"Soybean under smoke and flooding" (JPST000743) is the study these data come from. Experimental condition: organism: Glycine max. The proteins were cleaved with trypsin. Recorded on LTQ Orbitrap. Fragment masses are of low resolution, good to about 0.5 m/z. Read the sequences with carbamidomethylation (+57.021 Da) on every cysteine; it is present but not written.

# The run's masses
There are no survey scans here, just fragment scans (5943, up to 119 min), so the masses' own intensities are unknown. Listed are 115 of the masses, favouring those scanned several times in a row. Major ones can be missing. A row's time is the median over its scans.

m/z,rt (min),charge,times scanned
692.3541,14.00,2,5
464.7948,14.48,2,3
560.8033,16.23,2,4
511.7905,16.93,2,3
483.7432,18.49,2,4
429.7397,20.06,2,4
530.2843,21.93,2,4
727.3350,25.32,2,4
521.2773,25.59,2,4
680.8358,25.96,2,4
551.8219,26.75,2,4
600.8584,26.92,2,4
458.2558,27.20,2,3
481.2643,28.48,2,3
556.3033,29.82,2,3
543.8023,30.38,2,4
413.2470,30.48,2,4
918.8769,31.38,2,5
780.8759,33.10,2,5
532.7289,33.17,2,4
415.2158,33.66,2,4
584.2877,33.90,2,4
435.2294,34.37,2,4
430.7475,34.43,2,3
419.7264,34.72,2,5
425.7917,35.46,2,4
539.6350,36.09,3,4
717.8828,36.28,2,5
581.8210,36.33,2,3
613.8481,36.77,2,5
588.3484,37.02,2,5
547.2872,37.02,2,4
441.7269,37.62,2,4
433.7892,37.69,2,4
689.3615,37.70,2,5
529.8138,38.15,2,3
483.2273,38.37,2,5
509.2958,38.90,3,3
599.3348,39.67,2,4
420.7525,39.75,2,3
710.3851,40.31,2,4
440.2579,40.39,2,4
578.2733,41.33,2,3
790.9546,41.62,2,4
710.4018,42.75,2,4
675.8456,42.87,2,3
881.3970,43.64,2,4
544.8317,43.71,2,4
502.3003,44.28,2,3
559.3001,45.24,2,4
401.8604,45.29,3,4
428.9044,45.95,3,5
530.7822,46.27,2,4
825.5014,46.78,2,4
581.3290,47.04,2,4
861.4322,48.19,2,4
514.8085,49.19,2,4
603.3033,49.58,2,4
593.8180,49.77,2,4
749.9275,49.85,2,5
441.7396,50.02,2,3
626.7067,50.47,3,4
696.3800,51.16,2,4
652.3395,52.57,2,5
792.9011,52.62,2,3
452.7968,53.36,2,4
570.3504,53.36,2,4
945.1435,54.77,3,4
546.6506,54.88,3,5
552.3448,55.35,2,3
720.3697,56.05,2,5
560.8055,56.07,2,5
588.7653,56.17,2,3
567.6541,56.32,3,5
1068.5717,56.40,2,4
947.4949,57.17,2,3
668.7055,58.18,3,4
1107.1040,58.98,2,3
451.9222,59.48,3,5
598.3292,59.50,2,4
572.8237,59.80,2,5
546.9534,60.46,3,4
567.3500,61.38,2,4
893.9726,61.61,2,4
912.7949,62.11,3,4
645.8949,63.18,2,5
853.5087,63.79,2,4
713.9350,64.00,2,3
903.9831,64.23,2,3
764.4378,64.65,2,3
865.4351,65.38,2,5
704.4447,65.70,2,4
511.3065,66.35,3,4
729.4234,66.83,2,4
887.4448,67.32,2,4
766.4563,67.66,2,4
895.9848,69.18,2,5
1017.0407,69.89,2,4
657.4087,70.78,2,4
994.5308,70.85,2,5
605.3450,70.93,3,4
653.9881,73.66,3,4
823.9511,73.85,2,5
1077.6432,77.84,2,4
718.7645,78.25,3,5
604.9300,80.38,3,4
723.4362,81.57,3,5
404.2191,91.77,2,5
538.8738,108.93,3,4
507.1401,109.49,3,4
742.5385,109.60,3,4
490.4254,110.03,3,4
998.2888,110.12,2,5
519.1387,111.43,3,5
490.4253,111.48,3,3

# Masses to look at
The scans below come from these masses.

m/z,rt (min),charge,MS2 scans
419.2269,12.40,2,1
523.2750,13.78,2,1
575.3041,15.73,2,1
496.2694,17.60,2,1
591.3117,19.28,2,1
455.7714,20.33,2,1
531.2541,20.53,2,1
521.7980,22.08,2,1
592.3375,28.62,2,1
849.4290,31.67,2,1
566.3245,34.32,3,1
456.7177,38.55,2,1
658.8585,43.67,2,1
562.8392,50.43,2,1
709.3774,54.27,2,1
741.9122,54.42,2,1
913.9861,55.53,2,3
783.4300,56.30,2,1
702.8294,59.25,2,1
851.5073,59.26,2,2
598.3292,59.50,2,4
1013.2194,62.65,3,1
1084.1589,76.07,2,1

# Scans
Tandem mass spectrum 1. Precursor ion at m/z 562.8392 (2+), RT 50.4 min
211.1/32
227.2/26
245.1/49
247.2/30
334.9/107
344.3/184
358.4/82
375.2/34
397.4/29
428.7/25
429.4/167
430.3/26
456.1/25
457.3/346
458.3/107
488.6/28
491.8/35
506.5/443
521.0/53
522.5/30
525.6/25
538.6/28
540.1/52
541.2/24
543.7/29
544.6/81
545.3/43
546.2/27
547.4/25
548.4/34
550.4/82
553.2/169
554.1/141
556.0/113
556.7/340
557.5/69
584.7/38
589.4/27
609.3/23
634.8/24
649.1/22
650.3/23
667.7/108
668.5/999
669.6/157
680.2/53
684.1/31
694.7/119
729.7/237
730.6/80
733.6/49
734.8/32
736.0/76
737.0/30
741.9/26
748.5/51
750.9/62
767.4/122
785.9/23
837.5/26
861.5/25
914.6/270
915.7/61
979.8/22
Rank 1: LPFVPLPVDK
Match probability: 99%
Next best: -
Annotation: 211.1 = b_2, 245.1 = y_2-17, 334.9 = y_6(2+), 344.3 = y_3-17, 358.4 = b_3, 429.4 = a_4, 457.3 = b_4, 506.5 = y_9(2+), 668.5 = y_6, 669.6 = y_6 13C, 767.4 = y_7, 914.6 = y_8, 915.7 = y_8 13C

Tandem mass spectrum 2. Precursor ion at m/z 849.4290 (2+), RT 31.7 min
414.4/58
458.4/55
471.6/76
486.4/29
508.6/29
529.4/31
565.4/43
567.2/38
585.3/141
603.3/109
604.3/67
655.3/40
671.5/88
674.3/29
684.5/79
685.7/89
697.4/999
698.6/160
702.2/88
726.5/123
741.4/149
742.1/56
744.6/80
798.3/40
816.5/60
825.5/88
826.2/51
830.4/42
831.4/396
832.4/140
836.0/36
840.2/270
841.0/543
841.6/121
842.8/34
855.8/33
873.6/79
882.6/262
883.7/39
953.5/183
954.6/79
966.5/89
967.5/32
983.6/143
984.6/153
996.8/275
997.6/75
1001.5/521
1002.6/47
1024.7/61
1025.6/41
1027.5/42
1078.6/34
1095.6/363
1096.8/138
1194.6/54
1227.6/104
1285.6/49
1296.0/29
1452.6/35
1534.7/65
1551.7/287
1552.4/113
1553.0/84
Rank 1: SEWTVVNGQPEGPAVK
Match probability: 99%
Next best: -
Annotation: 414.4 = y_4, 486.4 = b_4-18, 585.3 = b_5-18, 603.3 = b_5, 697.4 = y_7, 698.6 = y_7 13C, 741.4 = y_14(2+), 798.3 = b_7-18, 816.5 = b_7, 825.5 = y_8, 840.2 = p-18(2+), 882.6 = y_9, 883.7 = y_9 13C, 983.6 = b_9-18, 984.6 = b_9-17, 1001.5 = b_9, 1002.6 = b_9 13C, 1078.6 = y_11-17, 1095.6 = y_11, 1194.6 = y_12, 1227.6 = b_11, 1452.6 = b_14, 1534.7 = b_15-17, 1551.7 = b_15

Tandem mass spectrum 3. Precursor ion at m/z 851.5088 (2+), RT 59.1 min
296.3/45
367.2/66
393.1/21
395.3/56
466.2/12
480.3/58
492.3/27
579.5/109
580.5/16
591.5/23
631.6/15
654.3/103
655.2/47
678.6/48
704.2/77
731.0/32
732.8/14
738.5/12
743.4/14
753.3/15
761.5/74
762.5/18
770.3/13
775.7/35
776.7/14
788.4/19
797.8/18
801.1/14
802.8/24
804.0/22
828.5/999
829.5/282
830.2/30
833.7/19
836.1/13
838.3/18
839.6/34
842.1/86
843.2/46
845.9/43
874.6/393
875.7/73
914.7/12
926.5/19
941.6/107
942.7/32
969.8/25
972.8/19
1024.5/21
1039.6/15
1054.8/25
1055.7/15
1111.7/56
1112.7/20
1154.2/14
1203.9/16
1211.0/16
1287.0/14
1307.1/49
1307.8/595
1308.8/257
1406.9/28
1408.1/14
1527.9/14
Rank 1: VPVVPVGLLPPSMQIR
Match probability: 99%
Next best: -
Annotation: 296.3 = b_3, 395.3 = b_4, 492.3 = b_5, 591.5 = b_6, 654.3 = y_12(2+), 704.2 = y_13(2+), 761.5 = b_8, 762.5 = b_8 13C, 828.5 = y_7, 829.5 = y_7 13C, 842.1 = p-18(2+), 874.6 = b_9, 875.7 = b_9 13C, 941.6 = y_8, 942.7 = y_8 13C, 1054.8 = y_9, 1055.7 = y_9 13C, 1111.7 = y_10, 1112.7 = y_10 13C, 1307.8 = y_12, 1308.8 = y_12 13C, 1406.9 = y_13, 1527.9 = b_15

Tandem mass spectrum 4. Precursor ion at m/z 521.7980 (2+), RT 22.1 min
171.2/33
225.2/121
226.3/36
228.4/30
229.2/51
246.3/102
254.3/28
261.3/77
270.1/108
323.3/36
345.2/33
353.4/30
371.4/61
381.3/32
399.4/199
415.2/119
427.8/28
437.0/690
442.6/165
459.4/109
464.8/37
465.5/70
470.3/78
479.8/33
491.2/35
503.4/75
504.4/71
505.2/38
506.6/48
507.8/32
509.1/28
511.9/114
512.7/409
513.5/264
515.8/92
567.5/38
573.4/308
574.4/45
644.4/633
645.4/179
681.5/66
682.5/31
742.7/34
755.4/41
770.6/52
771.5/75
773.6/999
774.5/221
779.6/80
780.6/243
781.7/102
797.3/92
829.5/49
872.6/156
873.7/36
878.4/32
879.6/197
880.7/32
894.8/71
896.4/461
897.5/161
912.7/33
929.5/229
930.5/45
Rank 1: LGVEANNVVK
Match probability: 99%
Next best: -
Annotation: 171.2 = b_2, 229.2 = y_2-17, 246.3 = y_2, 270.1 = b_3, 345.2 = y_3, 371.4 = a_4, 381.3 = b_4-18, 399.4 = b_4, 437.0 = y_8(2+), 459.4 = y_4, 470.3 = b_5, 512.7 = p-18(2+), 573.4 = y_5, 574.4 = y_5 13C, 644.4 = y_6, 645.4 = y_6 13C, 681.5 = b_7-17, 682.5 = b_7-17 13C, 755.4 = y_7-18, 773.6 = y_7, 774.5 = y_7 13C, 797.3 = b_8, 872.6 = y_8, 873.7 = y_8 13C, 879.6 = b_9-17, 880.7 = b_9-17 13C, 896.4 = b_9, 897.5 = b_9 13C, 929.5 = y_9, 930.5 = y_9 13C

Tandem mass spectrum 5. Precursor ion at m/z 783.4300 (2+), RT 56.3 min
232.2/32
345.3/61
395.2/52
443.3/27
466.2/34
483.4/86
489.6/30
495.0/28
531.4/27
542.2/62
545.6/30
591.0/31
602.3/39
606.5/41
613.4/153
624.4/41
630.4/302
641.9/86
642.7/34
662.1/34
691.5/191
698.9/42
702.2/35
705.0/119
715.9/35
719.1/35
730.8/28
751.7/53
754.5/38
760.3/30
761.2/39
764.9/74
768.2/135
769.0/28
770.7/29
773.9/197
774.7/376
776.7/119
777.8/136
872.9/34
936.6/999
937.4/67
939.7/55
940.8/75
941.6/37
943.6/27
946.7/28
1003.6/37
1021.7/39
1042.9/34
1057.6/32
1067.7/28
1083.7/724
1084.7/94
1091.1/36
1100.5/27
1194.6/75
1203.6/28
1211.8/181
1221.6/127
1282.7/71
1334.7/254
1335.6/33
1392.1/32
Rank 1: IAVAQFPFM(+15.99)TVLGR
Match probability: 99%
Next best: -
Annotation: 232.2 = y_2, 345.3 = y_3, 466.2 = b_5-17, 483.4 = b_5, 602.3 = a_6, 606.5 = y_10(2+), 613.4 = b_6-17, 630.4 = b_6, 641.9 = y_11(2+), 691.5 = y_12(2+), 774.7 = p-18(2+), 936.6 = y_8, 937.4 = y_8 13C, 1003.6 = b_9-18, 1021.7 = b_9, 1083.7 = y_9, 1084.7 = y_9 13C, 1194.6 = y_10-17, 1203.6 = b_11-18, 1211.8 = y_10, 1221.6 = b_11, 1282.7 = y_11, 1334.7 = b_12, 1335.6 = b_12 13C

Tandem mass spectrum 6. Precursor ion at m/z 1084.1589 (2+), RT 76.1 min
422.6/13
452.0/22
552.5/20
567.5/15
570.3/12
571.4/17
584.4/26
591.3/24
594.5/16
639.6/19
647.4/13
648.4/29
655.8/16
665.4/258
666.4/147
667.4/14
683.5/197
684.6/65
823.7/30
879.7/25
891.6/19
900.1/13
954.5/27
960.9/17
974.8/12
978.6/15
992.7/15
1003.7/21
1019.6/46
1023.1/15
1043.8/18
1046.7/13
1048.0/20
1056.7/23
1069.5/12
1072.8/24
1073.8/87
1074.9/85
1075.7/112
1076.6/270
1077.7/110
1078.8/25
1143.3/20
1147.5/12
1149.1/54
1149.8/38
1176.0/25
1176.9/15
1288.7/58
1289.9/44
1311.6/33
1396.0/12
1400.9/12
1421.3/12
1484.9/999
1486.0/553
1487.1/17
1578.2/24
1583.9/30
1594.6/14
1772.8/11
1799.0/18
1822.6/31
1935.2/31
Rank 1: VLGVNTVPVLVGPVSYLLLSK
Match probability: 90%
Next best: -
Annotation: 584.4 = b_6, 665.4 = b_7-18, 683.5 = b_7, 684.6 = b_7 13C, 823.7 = y_7, 879.7 = b_9, 1019.6 = y_9, 1073.8 = b_11-18, 1076.6 = y_10, 1077.7 = y_10 13C, 1288.7 = y_12, 1484.9 = y_14, 1486.0 = y_14 13C, 1583.9 = y_15

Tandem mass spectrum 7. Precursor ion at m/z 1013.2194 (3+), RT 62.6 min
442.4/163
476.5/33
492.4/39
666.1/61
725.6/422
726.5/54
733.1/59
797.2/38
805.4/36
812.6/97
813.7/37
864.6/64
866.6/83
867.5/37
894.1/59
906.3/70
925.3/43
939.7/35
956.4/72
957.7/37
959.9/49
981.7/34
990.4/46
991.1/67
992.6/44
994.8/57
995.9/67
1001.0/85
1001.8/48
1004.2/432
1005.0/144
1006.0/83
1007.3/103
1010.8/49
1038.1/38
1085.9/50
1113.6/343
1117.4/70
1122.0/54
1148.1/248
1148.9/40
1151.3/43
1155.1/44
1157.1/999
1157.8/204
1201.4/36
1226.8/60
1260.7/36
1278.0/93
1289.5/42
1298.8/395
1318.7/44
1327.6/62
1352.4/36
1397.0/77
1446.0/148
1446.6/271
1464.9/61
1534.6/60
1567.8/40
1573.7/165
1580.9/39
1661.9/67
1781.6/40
Rank 1: ILTGGSVLESAGNFVQPTIVEISPDAPVVK
Match probability: 90%
Next best: -
Annotation: 442.4 = y_4 or b_5, 725.6 = y_7, 726.5 = y_7 13C, 733.1 = y_14(2+), 797.2 = y_15(2+), 812.6 = y_8, 813.7 = y_8 13C, 939.7 = b_10-18, 957.7 = b_10, 992.6 = b_20(2+), 1007.3 = p-18(3+), 1010.8 = b_11-18, 1113.6 = b_22(2+), 1148.1 = b_23-18(2+), 1157.1 = b_23(2+), 1298.8 = b_26(2+) or y_25(2+), 1327.6 = y_26(2+), 1397.0 = b_28(2+), 1446.0 = b_15, 1446.6 = b_29(2+), 1464.9 = y_14, 1573.7 = b_16

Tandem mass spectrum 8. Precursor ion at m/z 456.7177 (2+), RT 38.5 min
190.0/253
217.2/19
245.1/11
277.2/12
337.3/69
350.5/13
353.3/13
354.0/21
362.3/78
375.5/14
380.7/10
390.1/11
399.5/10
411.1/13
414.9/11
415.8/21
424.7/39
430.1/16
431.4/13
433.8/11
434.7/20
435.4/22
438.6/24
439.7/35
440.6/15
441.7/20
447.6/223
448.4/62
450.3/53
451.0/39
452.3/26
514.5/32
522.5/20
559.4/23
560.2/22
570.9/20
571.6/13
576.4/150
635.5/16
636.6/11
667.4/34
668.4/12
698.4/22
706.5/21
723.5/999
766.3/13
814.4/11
Rank 1: (+42.01)-M(+15.99)M(+15.99)SSRVK
Match probability: 35%
Next best: -
Annotation: 190.0 = b_1, 337.3 = b_2, 362.3 = y_6(2+), 447.6 = p-18(2+), 559.4 = y_5-17, 576.4 = y_5, 667.4 = b_5, 668.4 = b_5 13C, 706.5 = y_6-17, 723.5 = y_6

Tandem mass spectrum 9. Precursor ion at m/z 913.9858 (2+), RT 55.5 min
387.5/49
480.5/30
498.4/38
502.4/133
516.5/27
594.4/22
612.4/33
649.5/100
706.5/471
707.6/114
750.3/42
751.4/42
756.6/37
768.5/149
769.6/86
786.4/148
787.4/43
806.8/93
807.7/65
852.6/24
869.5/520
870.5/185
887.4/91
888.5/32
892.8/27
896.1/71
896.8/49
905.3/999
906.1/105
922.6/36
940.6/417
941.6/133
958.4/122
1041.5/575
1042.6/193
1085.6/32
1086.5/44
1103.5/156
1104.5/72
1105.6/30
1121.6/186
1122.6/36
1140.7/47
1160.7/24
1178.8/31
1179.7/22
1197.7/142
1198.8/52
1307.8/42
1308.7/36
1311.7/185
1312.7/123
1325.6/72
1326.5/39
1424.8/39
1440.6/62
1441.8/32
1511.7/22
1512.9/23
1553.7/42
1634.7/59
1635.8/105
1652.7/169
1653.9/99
Rank 1: TLTSLNGVTAYGFDLVR
Match probability: 99%
Next best: -
Annotation: 387.5 = y_3, 498.4 = b_5-18, 502.4 = y_4, 516.5 = b_5, 612.4 = b_6-18, 649.5 = y_5, 706.5 = y_6, 707.6 = y_6 13C, 756.6 = y_14(2+), 768.5 = b_8-18, 769.6 = b_8-18 13C, 786.4 = b_8, 787.4 = b_8 13C, 806.8 = y_15(2+), 869.5 = y_7, 887.4 = b_9, 888.5 = b_9 13C, 905.3 = p-18(2+), 922.6 = y_8-18, 940.6 = y_8, 958.4 = b_10, 1041.5 = y_9, 1042.6 = y_9 13C, 1103.5 = b_11-18, 1121.6 = b_11, 1140.7 = y_10, 1160.7 = b_12-18, 1178.8 = b_12, 1197.7 = y_11, 1198.8 = y_11 13C, 1307.8 = b_13-18, 1311.7 = y_12, 1312.7 = y_12 13C, 1325.6 = b_13, 1326.5 = b_13 13C, 1424.8 = y_13, 1440.6 = b_14, 1441.8 = b_14 13C, 1511.7 = y_14, 1553.7 = b_15, 1635.8 = b_16-17, 1652.7 = b_16, 1653.9 = b_16 13C

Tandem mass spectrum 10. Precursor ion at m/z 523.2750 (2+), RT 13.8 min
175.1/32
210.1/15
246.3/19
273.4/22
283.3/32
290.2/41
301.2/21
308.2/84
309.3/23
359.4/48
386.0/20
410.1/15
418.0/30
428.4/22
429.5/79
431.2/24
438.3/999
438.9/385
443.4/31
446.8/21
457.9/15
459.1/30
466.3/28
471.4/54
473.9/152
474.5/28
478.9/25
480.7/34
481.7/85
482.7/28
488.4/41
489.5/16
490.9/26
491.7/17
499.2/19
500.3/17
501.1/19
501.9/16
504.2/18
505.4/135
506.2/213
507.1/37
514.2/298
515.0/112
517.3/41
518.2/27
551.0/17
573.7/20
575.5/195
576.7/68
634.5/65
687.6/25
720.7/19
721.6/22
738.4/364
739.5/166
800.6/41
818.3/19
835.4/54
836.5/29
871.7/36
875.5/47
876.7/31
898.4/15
Rank 1: VAHYSELAR
Match probability: 99%
Next best: -
Annotation: 246.3 = y_2, 290.2 = b_3-18, 308.2 = b_3, 359.4 = y_3, 438.3 = y_7(2+), 443.4 = a_4, 473.9 = y_8(2+), 488.4 = y_4, 489.5 = y_4 13C, 514.2 = p-18(2+), 575.5 = y_5, 687.6 = b_6, 721.6 = y_6-17, 738.4 = y_6, 739.5 = y_6 13C, 800.6 = b_7, 871.7 = b_8

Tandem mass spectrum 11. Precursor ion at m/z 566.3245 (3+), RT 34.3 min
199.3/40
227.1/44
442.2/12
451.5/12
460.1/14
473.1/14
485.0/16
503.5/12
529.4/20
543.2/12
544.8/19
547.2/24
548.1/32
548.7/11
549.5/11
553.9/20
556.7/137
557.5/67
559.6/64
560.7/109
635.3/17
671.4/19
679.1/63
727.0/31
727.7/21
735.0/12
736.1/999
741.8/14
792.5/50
Rank 1: ILGIGTGIASSETPRPK
Match probability: 85%
Next best: -
Annotation: 560.7 = p-18(3+), 727.0 = y_15-18(2+), 736.1 = y_15(2+), 792.5 = y_16(2+)

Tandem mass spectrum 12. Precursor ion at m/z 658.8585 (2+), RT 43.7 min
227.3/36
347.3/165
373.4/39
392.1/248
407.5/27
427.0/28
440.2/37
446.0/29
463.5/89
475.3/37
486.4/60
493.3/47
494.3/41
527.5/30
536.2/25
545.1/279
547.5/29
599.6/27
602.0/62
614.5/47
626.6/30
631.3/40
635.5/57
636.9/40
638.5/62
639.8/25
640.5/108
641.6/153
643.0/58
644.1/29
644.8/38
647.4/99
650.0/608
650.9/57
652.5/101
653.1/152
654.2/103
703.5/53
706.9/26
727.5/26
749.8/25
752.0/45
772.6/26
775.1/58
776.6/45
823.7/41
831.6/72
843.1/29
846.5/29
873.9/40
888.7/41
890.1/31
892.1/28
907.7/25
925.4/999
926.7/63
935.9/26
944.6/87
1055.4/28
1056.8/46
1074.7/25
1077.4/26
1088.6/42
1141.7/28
Rank 1: DLYPTLQLPEK
Match probability: 99%
Next best: -
Annotation: 373.4 = y_3, 392.1 = b_3, 463.5 = y_8(2+), 486.4 = y_4, 545.1 = y_9(2+), 614.5 = y_5, 650.0 = p-18(2+), 703.5 = b_6, 727.5 = y_6, 831.6 = b_7, 907.7 = y_8-18, 925.4 = y_8, 944.6 = b_8

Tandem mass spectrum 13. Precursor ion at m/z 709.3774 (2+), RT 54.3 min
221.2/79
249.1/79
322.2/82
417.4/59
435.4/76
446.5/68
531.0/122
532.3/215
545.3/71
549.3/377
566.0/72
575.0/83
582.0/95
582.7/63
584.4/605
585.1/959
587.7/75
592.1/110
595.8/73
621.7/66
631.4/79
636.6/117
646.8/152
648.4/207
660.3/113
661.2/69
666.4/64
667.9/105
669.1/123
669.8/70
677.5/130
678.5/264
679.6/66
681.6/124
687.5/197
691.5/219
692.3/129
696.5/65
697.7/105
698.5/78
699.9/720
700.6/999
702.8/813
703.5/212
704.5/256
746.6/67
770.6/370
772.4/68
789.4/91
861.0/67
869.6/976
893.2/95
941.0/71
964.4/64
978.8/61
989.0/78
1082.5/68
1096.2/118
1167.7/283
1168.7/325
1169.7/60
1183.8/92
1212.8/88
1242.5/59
Rank 1: YATNVVTSFIFR
Match probability: 99%
Next best: -
Annotation: 322.2 = y_2, 417.4 = y_3-18, 435.4 = y_3, 532.3 = b_5-17, 549.3 = b_5, 631.4 = b_6-17, 648.4 = b_6, 700.6 = p-18(2+), 770.6 = y_6, 869.6 = y_7, 1082.5 = y_9, 1183.8 = y_10

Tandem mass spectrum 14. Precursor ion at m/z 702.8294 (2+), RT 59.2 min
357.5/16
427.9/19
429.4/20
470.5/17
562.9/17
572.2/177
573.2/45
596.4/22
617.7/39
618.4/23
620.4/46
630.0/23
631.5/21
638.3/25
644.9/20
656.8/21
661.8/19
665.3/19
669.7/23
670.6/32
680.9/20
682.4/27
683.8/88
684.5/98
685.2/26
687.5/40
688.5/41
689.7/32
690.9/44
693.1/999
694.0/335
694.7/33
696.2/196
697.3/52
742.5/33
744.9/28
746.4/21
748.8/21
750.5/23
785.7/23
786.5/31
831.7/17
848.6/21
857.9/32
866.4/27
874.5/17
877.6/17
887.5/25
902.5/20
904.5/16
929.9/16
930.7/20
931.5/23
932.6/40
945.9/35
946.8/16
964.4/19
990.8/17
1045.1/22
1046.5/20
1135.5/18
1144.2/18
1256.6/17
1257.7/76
Rank 1: no reliable match

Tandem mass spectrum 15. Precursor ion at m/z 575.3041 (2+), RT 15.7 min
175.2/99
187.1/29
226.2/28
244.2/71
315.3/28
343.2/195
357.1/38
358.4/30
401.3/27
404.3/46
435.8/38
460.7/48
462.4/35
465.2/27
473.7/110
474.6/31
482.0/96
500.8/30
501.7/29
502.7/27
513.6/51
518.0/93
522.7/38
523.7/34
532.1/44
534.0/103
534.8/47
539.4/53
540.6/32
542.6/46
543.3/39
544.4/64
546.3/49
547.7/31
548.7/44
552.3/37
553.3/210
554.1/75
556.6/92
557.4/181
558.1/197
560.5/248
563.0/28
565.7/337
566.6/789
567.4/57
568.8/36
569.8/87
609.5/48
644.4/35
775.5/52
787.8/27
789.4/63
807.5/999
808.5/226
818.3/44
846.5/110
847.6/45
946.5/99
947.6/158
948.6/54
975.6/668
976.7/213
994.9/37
Rank 1: SVRPTFSAER
Match probability: 99%
Next best: -
Annotation: 175.2 = y_1, 187.1 = b_2, 315.3 = a_3, 343.2 = b_3, 404.3 = y_7(2+), 462.4 = y_4, 566.6 = p-18(2+), 609.5 = y_5, 775.5 = b_7, 789.4 = y_7-18, 807.5 = y_7, 808.5 = y_7 13C, 846.5 = b_8, 847.6 = b_8 13C, 946.5 = y_8-17, 947.6 = a_9, 975.6 = b_9, 976.7 = b_9 13C

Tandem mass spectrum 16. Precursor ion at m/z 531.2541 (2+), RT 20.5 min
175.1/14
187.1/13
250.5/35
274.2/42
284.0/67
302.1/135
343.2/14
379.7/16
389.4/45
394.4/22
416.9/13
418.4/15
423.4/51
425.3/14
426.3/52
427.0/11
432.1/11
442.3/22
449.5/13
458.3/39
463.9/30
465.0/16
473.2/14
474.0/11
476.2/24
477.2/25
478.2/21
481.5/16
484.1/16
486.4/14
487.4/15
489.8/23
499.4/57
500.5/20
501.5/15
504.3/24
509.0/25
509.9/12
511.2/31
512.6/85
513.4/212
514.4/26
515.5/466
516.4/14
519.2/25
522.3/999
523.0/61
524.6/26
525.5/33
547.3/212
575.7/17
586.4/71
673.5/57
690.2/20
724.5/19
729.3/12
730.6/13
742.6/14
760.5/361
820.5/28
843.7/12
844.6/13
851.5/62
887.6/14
Rank 1: DWSSAPGSVR
Match probability: 99%
Next best: -
Annotation: 302.1 = b_2, 389.4 = b_3, 458.3 = b_4-18, 476.2 = b_4, 515.5 = y_5, 516.4 = y_5 13C, 522.3 = p-18(2+), 547.3 = b_5, 586.4 = y_6, 760.5 = y_8

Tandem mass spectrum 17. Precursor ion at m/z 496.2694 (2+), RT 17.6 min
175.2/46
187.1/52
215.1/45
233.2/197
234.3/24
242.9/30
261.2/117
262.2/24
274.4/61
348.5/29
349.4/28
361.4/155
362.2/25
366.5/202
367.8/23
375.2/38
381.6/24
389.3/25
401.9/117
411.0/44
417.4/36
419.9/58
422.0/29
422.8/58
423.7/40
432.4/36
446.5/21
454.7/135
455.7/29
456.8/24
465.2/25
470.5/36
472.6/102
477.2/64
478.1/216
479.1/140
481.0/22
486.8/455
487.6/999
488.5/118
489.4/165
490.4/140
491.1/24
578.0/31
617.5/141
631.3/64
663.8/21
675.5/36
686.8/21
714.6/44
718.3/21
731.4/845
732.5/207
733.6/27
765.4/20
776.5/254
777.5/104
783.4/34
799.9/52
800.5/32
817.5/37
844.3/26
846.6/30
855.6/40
Rank 1: FLNQQSVR
Match probability: 99%
Next best: -
Annotation: 175.2 = y_1, 233.2 = a_2, 261.2 = b_2, 274.4 = y_2, 361.4 = y_3, 362.2 = y_3 13C, 366.5 = y_6(2+), 375.2 = b_3, 487.6 = p-18(2+), 489.4 = y_4, 617.5 = y_5, 631.3 = b_5, 731.4 = y_6, 732.5 = y_6 13C, 800.5 = b_7-17, 817.5 = b_7

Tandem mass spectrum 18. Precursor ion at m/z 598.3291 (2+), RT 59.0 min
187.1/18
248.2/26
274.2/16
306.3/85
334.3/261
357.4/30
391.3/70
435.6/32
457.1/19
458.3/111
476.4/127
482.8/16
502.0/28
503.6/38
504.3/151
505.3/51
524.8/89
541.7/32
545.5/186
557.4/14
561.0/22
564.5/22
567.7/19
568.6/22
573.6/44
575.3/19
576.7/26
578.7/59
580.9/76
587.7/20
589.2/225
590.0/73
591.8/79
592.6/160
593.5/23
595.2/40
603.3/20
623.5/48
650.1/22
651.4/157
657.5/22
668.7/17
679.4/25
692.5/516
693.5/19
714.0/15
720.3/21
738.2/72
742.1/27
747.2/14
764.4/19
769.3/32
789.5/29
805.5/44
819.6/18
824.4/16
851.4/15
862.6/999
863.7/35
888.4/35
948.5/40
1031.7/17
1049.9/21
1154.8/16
Rank 1: FWGLFSPITK
Match probability: 99%
Next best: -
Annotation: 248.2 = y_2, 306.3 = a_2, 334.3 = b_2, 391.3 = b_3, 458.3 = y_4, 476.4 = a_4, 504.3 = b_4, 505.3 = b_4 13C, 524.8 = y_9(2+), 545.5 = y_5, 589.2 = p-18(2+), 651.4 = b_5, 692.5 = y_6, 693.5 = y_6 13C, 805.5 = y_7, 862.6 = y_8, 863.7 = y_8 13C, 948.5 = b_8

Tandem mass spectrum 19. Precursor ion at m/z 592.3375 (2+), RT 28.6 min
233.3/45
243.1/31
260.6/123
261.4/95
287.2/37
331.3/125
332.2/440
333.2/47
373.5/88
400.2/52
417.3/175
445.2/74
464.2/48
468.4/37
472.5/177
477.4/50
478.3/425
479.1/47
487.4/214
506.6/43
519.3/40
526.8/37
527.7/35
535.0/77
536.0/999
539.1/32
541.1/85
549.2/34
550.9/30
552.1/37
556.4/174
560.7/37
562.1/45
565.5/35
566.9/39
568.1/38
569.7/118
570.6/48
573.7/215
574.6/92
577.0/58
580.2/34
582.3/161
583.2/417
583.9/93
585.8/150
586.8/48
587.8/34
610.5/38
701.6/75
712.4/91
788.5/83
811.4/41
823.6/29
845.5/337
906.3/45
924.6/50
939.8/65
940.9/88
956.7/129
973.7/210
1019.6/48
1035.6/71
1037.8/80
Rank 1: LPQGSNDVLLK
Match probability: 99%
Next best: -
Annotation: 260.6 = y_2, 373.5 = y_3, 472.5 = y_4, 478.3 = y_9-18(2+), 487.4 = y_9(2+), 536.0 = y_10(2+), 583.2 = p-18(2+), 701.6 = y_6, 712.4 = b_7, 788.5 = y_7, 811.4 = b_8, 845.5 = y_8, 924.6 = b_9, 956.7 = y_9-17, 973.7 = y_9, 1019.6 = b_10-18, 1037.8 = b_10

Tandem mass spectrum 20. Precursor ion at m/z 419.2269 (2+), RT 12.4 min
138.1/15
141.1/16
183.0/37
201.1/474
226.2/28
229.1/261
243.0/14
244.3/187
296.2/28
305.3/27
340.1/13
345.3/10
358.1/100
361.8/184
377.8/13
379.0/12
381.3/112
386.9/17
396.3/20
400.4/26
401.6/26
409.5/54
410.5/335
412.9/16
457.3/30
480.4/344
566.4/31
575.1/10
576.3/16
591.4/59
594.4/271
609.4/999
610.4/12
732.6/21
Rank 1: DLEVHPK
Match probability: 98%
Next best: -
Annotation: 201.1 = a_2, 226.2 = y_2-18, 229.1 = b_2, 244.3 = y_2, 296.2 = y_5-18(2+), 305.3 = y_5(2+), 358.1 = b_3, 361.8 = y_6(2+), 381.3 = y_3, 410.5 = p-18(2+), 457.3 = b_4, 480.4 = y_4, 566.4 = a_5, 576.3 = b_5-18, 591.4 = y_5-18, 594.4 = b_5, 609.4 = y_5, 610.4 = y_5 13C

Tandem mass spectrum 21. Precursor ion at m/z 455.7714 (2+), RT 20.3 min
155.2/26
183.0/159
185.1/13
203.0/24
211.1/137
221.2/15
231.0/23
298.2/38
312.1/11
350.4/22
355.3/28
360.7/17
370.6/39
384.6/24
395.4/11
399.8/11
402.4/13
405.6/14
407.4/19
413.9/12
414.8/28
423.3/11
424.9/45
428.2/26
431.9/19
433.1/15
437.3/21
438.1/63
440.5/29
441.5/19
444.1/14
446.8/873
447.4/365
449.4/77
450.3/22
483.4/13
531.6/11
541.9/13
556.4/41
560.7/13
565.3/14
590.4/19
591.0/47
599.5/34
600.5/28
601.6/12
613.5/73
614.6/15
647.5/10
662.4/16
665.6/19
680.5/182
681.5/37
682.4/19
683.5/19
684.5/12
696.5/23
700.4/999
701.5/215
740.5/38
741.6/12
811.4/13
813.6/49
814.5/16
Rank 1: PLSGPVNVK
Match probability: 99%
Next best: -
Annotation: 183.0 = a_2, 211.1 = b_2, 298.2 = b_3, 355.3 = b_4, 446.8 = p-18(2+), 556.4 = y_5, 613.5 = y_6, 614.6 = y_6 13C, 700.4 = y_7, 701.5 = y_7 13C, 813.6 = y_8, 814.5 = y_8 13C

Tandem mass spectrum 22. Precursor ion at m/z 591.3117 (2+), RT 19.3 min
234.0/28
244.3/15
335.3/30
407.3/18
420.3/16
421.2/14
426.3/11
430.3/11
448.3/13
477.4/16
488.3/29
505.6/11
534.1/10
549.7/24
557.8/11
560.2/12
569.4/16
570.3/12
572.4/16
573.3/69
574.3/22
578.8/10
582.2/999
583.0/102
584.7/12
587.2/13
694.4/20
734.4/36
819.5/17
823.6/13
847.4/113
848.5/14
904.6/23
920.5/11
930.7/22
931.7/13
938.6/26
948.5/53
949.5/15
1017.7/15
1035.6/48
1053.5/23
Rank 1: SRDEVFITSK
Match probability: 99%
Next best: -
Annotation: 335.3 = y_3, 488.3 = b_4, 582.2 = p-18(2+), 694.4 = y_6, 734.4 = b_6, 847.4 = b_7, 848.5 = b_7 13C, 938.6 = y_8, 948.5 = b_8, 949.5 = b_8 13C, 1035.6 = b_9

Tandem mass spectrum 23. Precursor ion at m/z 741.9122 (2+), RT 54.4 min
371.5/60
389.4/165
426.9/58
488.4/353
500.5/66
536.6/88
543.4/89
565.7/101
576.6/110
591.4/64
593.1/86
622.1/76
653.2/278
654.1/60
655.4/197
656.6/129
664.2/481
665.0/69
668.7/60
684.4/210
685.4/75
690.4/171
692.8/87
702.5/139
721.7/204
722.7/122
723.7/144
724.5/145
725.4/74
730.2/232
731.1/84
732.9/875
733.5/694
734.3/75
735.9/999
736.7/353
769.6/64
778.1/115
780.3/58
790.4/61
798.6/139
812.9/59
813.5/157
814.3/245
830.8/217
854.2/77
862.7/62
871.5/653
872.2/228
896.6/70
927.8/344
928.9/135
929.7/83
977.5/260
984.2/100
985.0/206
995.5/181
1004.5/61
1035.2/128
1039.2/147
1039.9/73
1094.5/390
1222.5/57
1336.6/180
Rank 1: (-17.03)-QEISLVQTIVQNK
Match probability: 99%
Next best: -
Annotation: 389.4 = y_3, 488.4 = y_4, 622.1 = y_11(2+), 653.2 = b_6, 654.1 = b_6 13C, 684.4 = y_6-18, 702.5 = y_6, 732.9 = p-18(2+), 813.5 = y_7-17, 977.5 = b_9-18, 995.5 = b_9, 1094.5 = b_10, 1222.5 = b_11, 1336.6 = b_12

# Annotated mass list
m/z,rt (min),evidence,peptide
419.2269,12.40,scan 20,DLEVHPK
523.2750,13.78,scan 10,VAHYSELAR
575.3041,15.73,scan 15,SVRPTFSAER
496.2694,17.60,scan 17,FLNQQSVR
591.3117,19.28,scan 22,SRDEVFITSK
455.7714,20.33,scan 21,PLSGPVNVK
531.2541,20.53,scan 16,DWSSAPGSVR
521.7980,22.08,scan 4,LGVEANNVVK
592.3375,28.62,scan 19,LPQGSNDVLLK
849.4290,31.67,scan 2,SEWTVVNGQPEGPAVK
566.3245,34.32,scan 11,ILGIGTGIASSETPRPK
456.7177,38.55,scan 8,(+42.01)-M(+15.99)M(+15.99)SSRVK (only a guess)
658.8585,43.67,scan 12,DLYPTLQLPEK
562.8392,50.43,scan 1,LPFVPLPVDK
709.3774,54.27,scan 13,YATNVVTSFIFR
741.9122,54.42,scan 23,(-17.03)-QEISLVQTIVQNK
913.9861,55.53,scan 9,TLTSLNGVTAYGFDLVR
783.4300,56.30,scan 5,IAVAQFPFM(+15.99)TVLGR
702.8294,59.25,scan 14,unassigned
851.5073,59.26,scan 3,VPVVPVGLLPPSMQIR
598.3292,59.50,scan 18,FWGLFSPITK
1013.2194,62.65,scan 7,ILTGGSVLESAGNFVQPTIVEISPDAPVVK
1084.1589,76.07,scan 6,VLGVNTVPVLVGPVSYLLLSK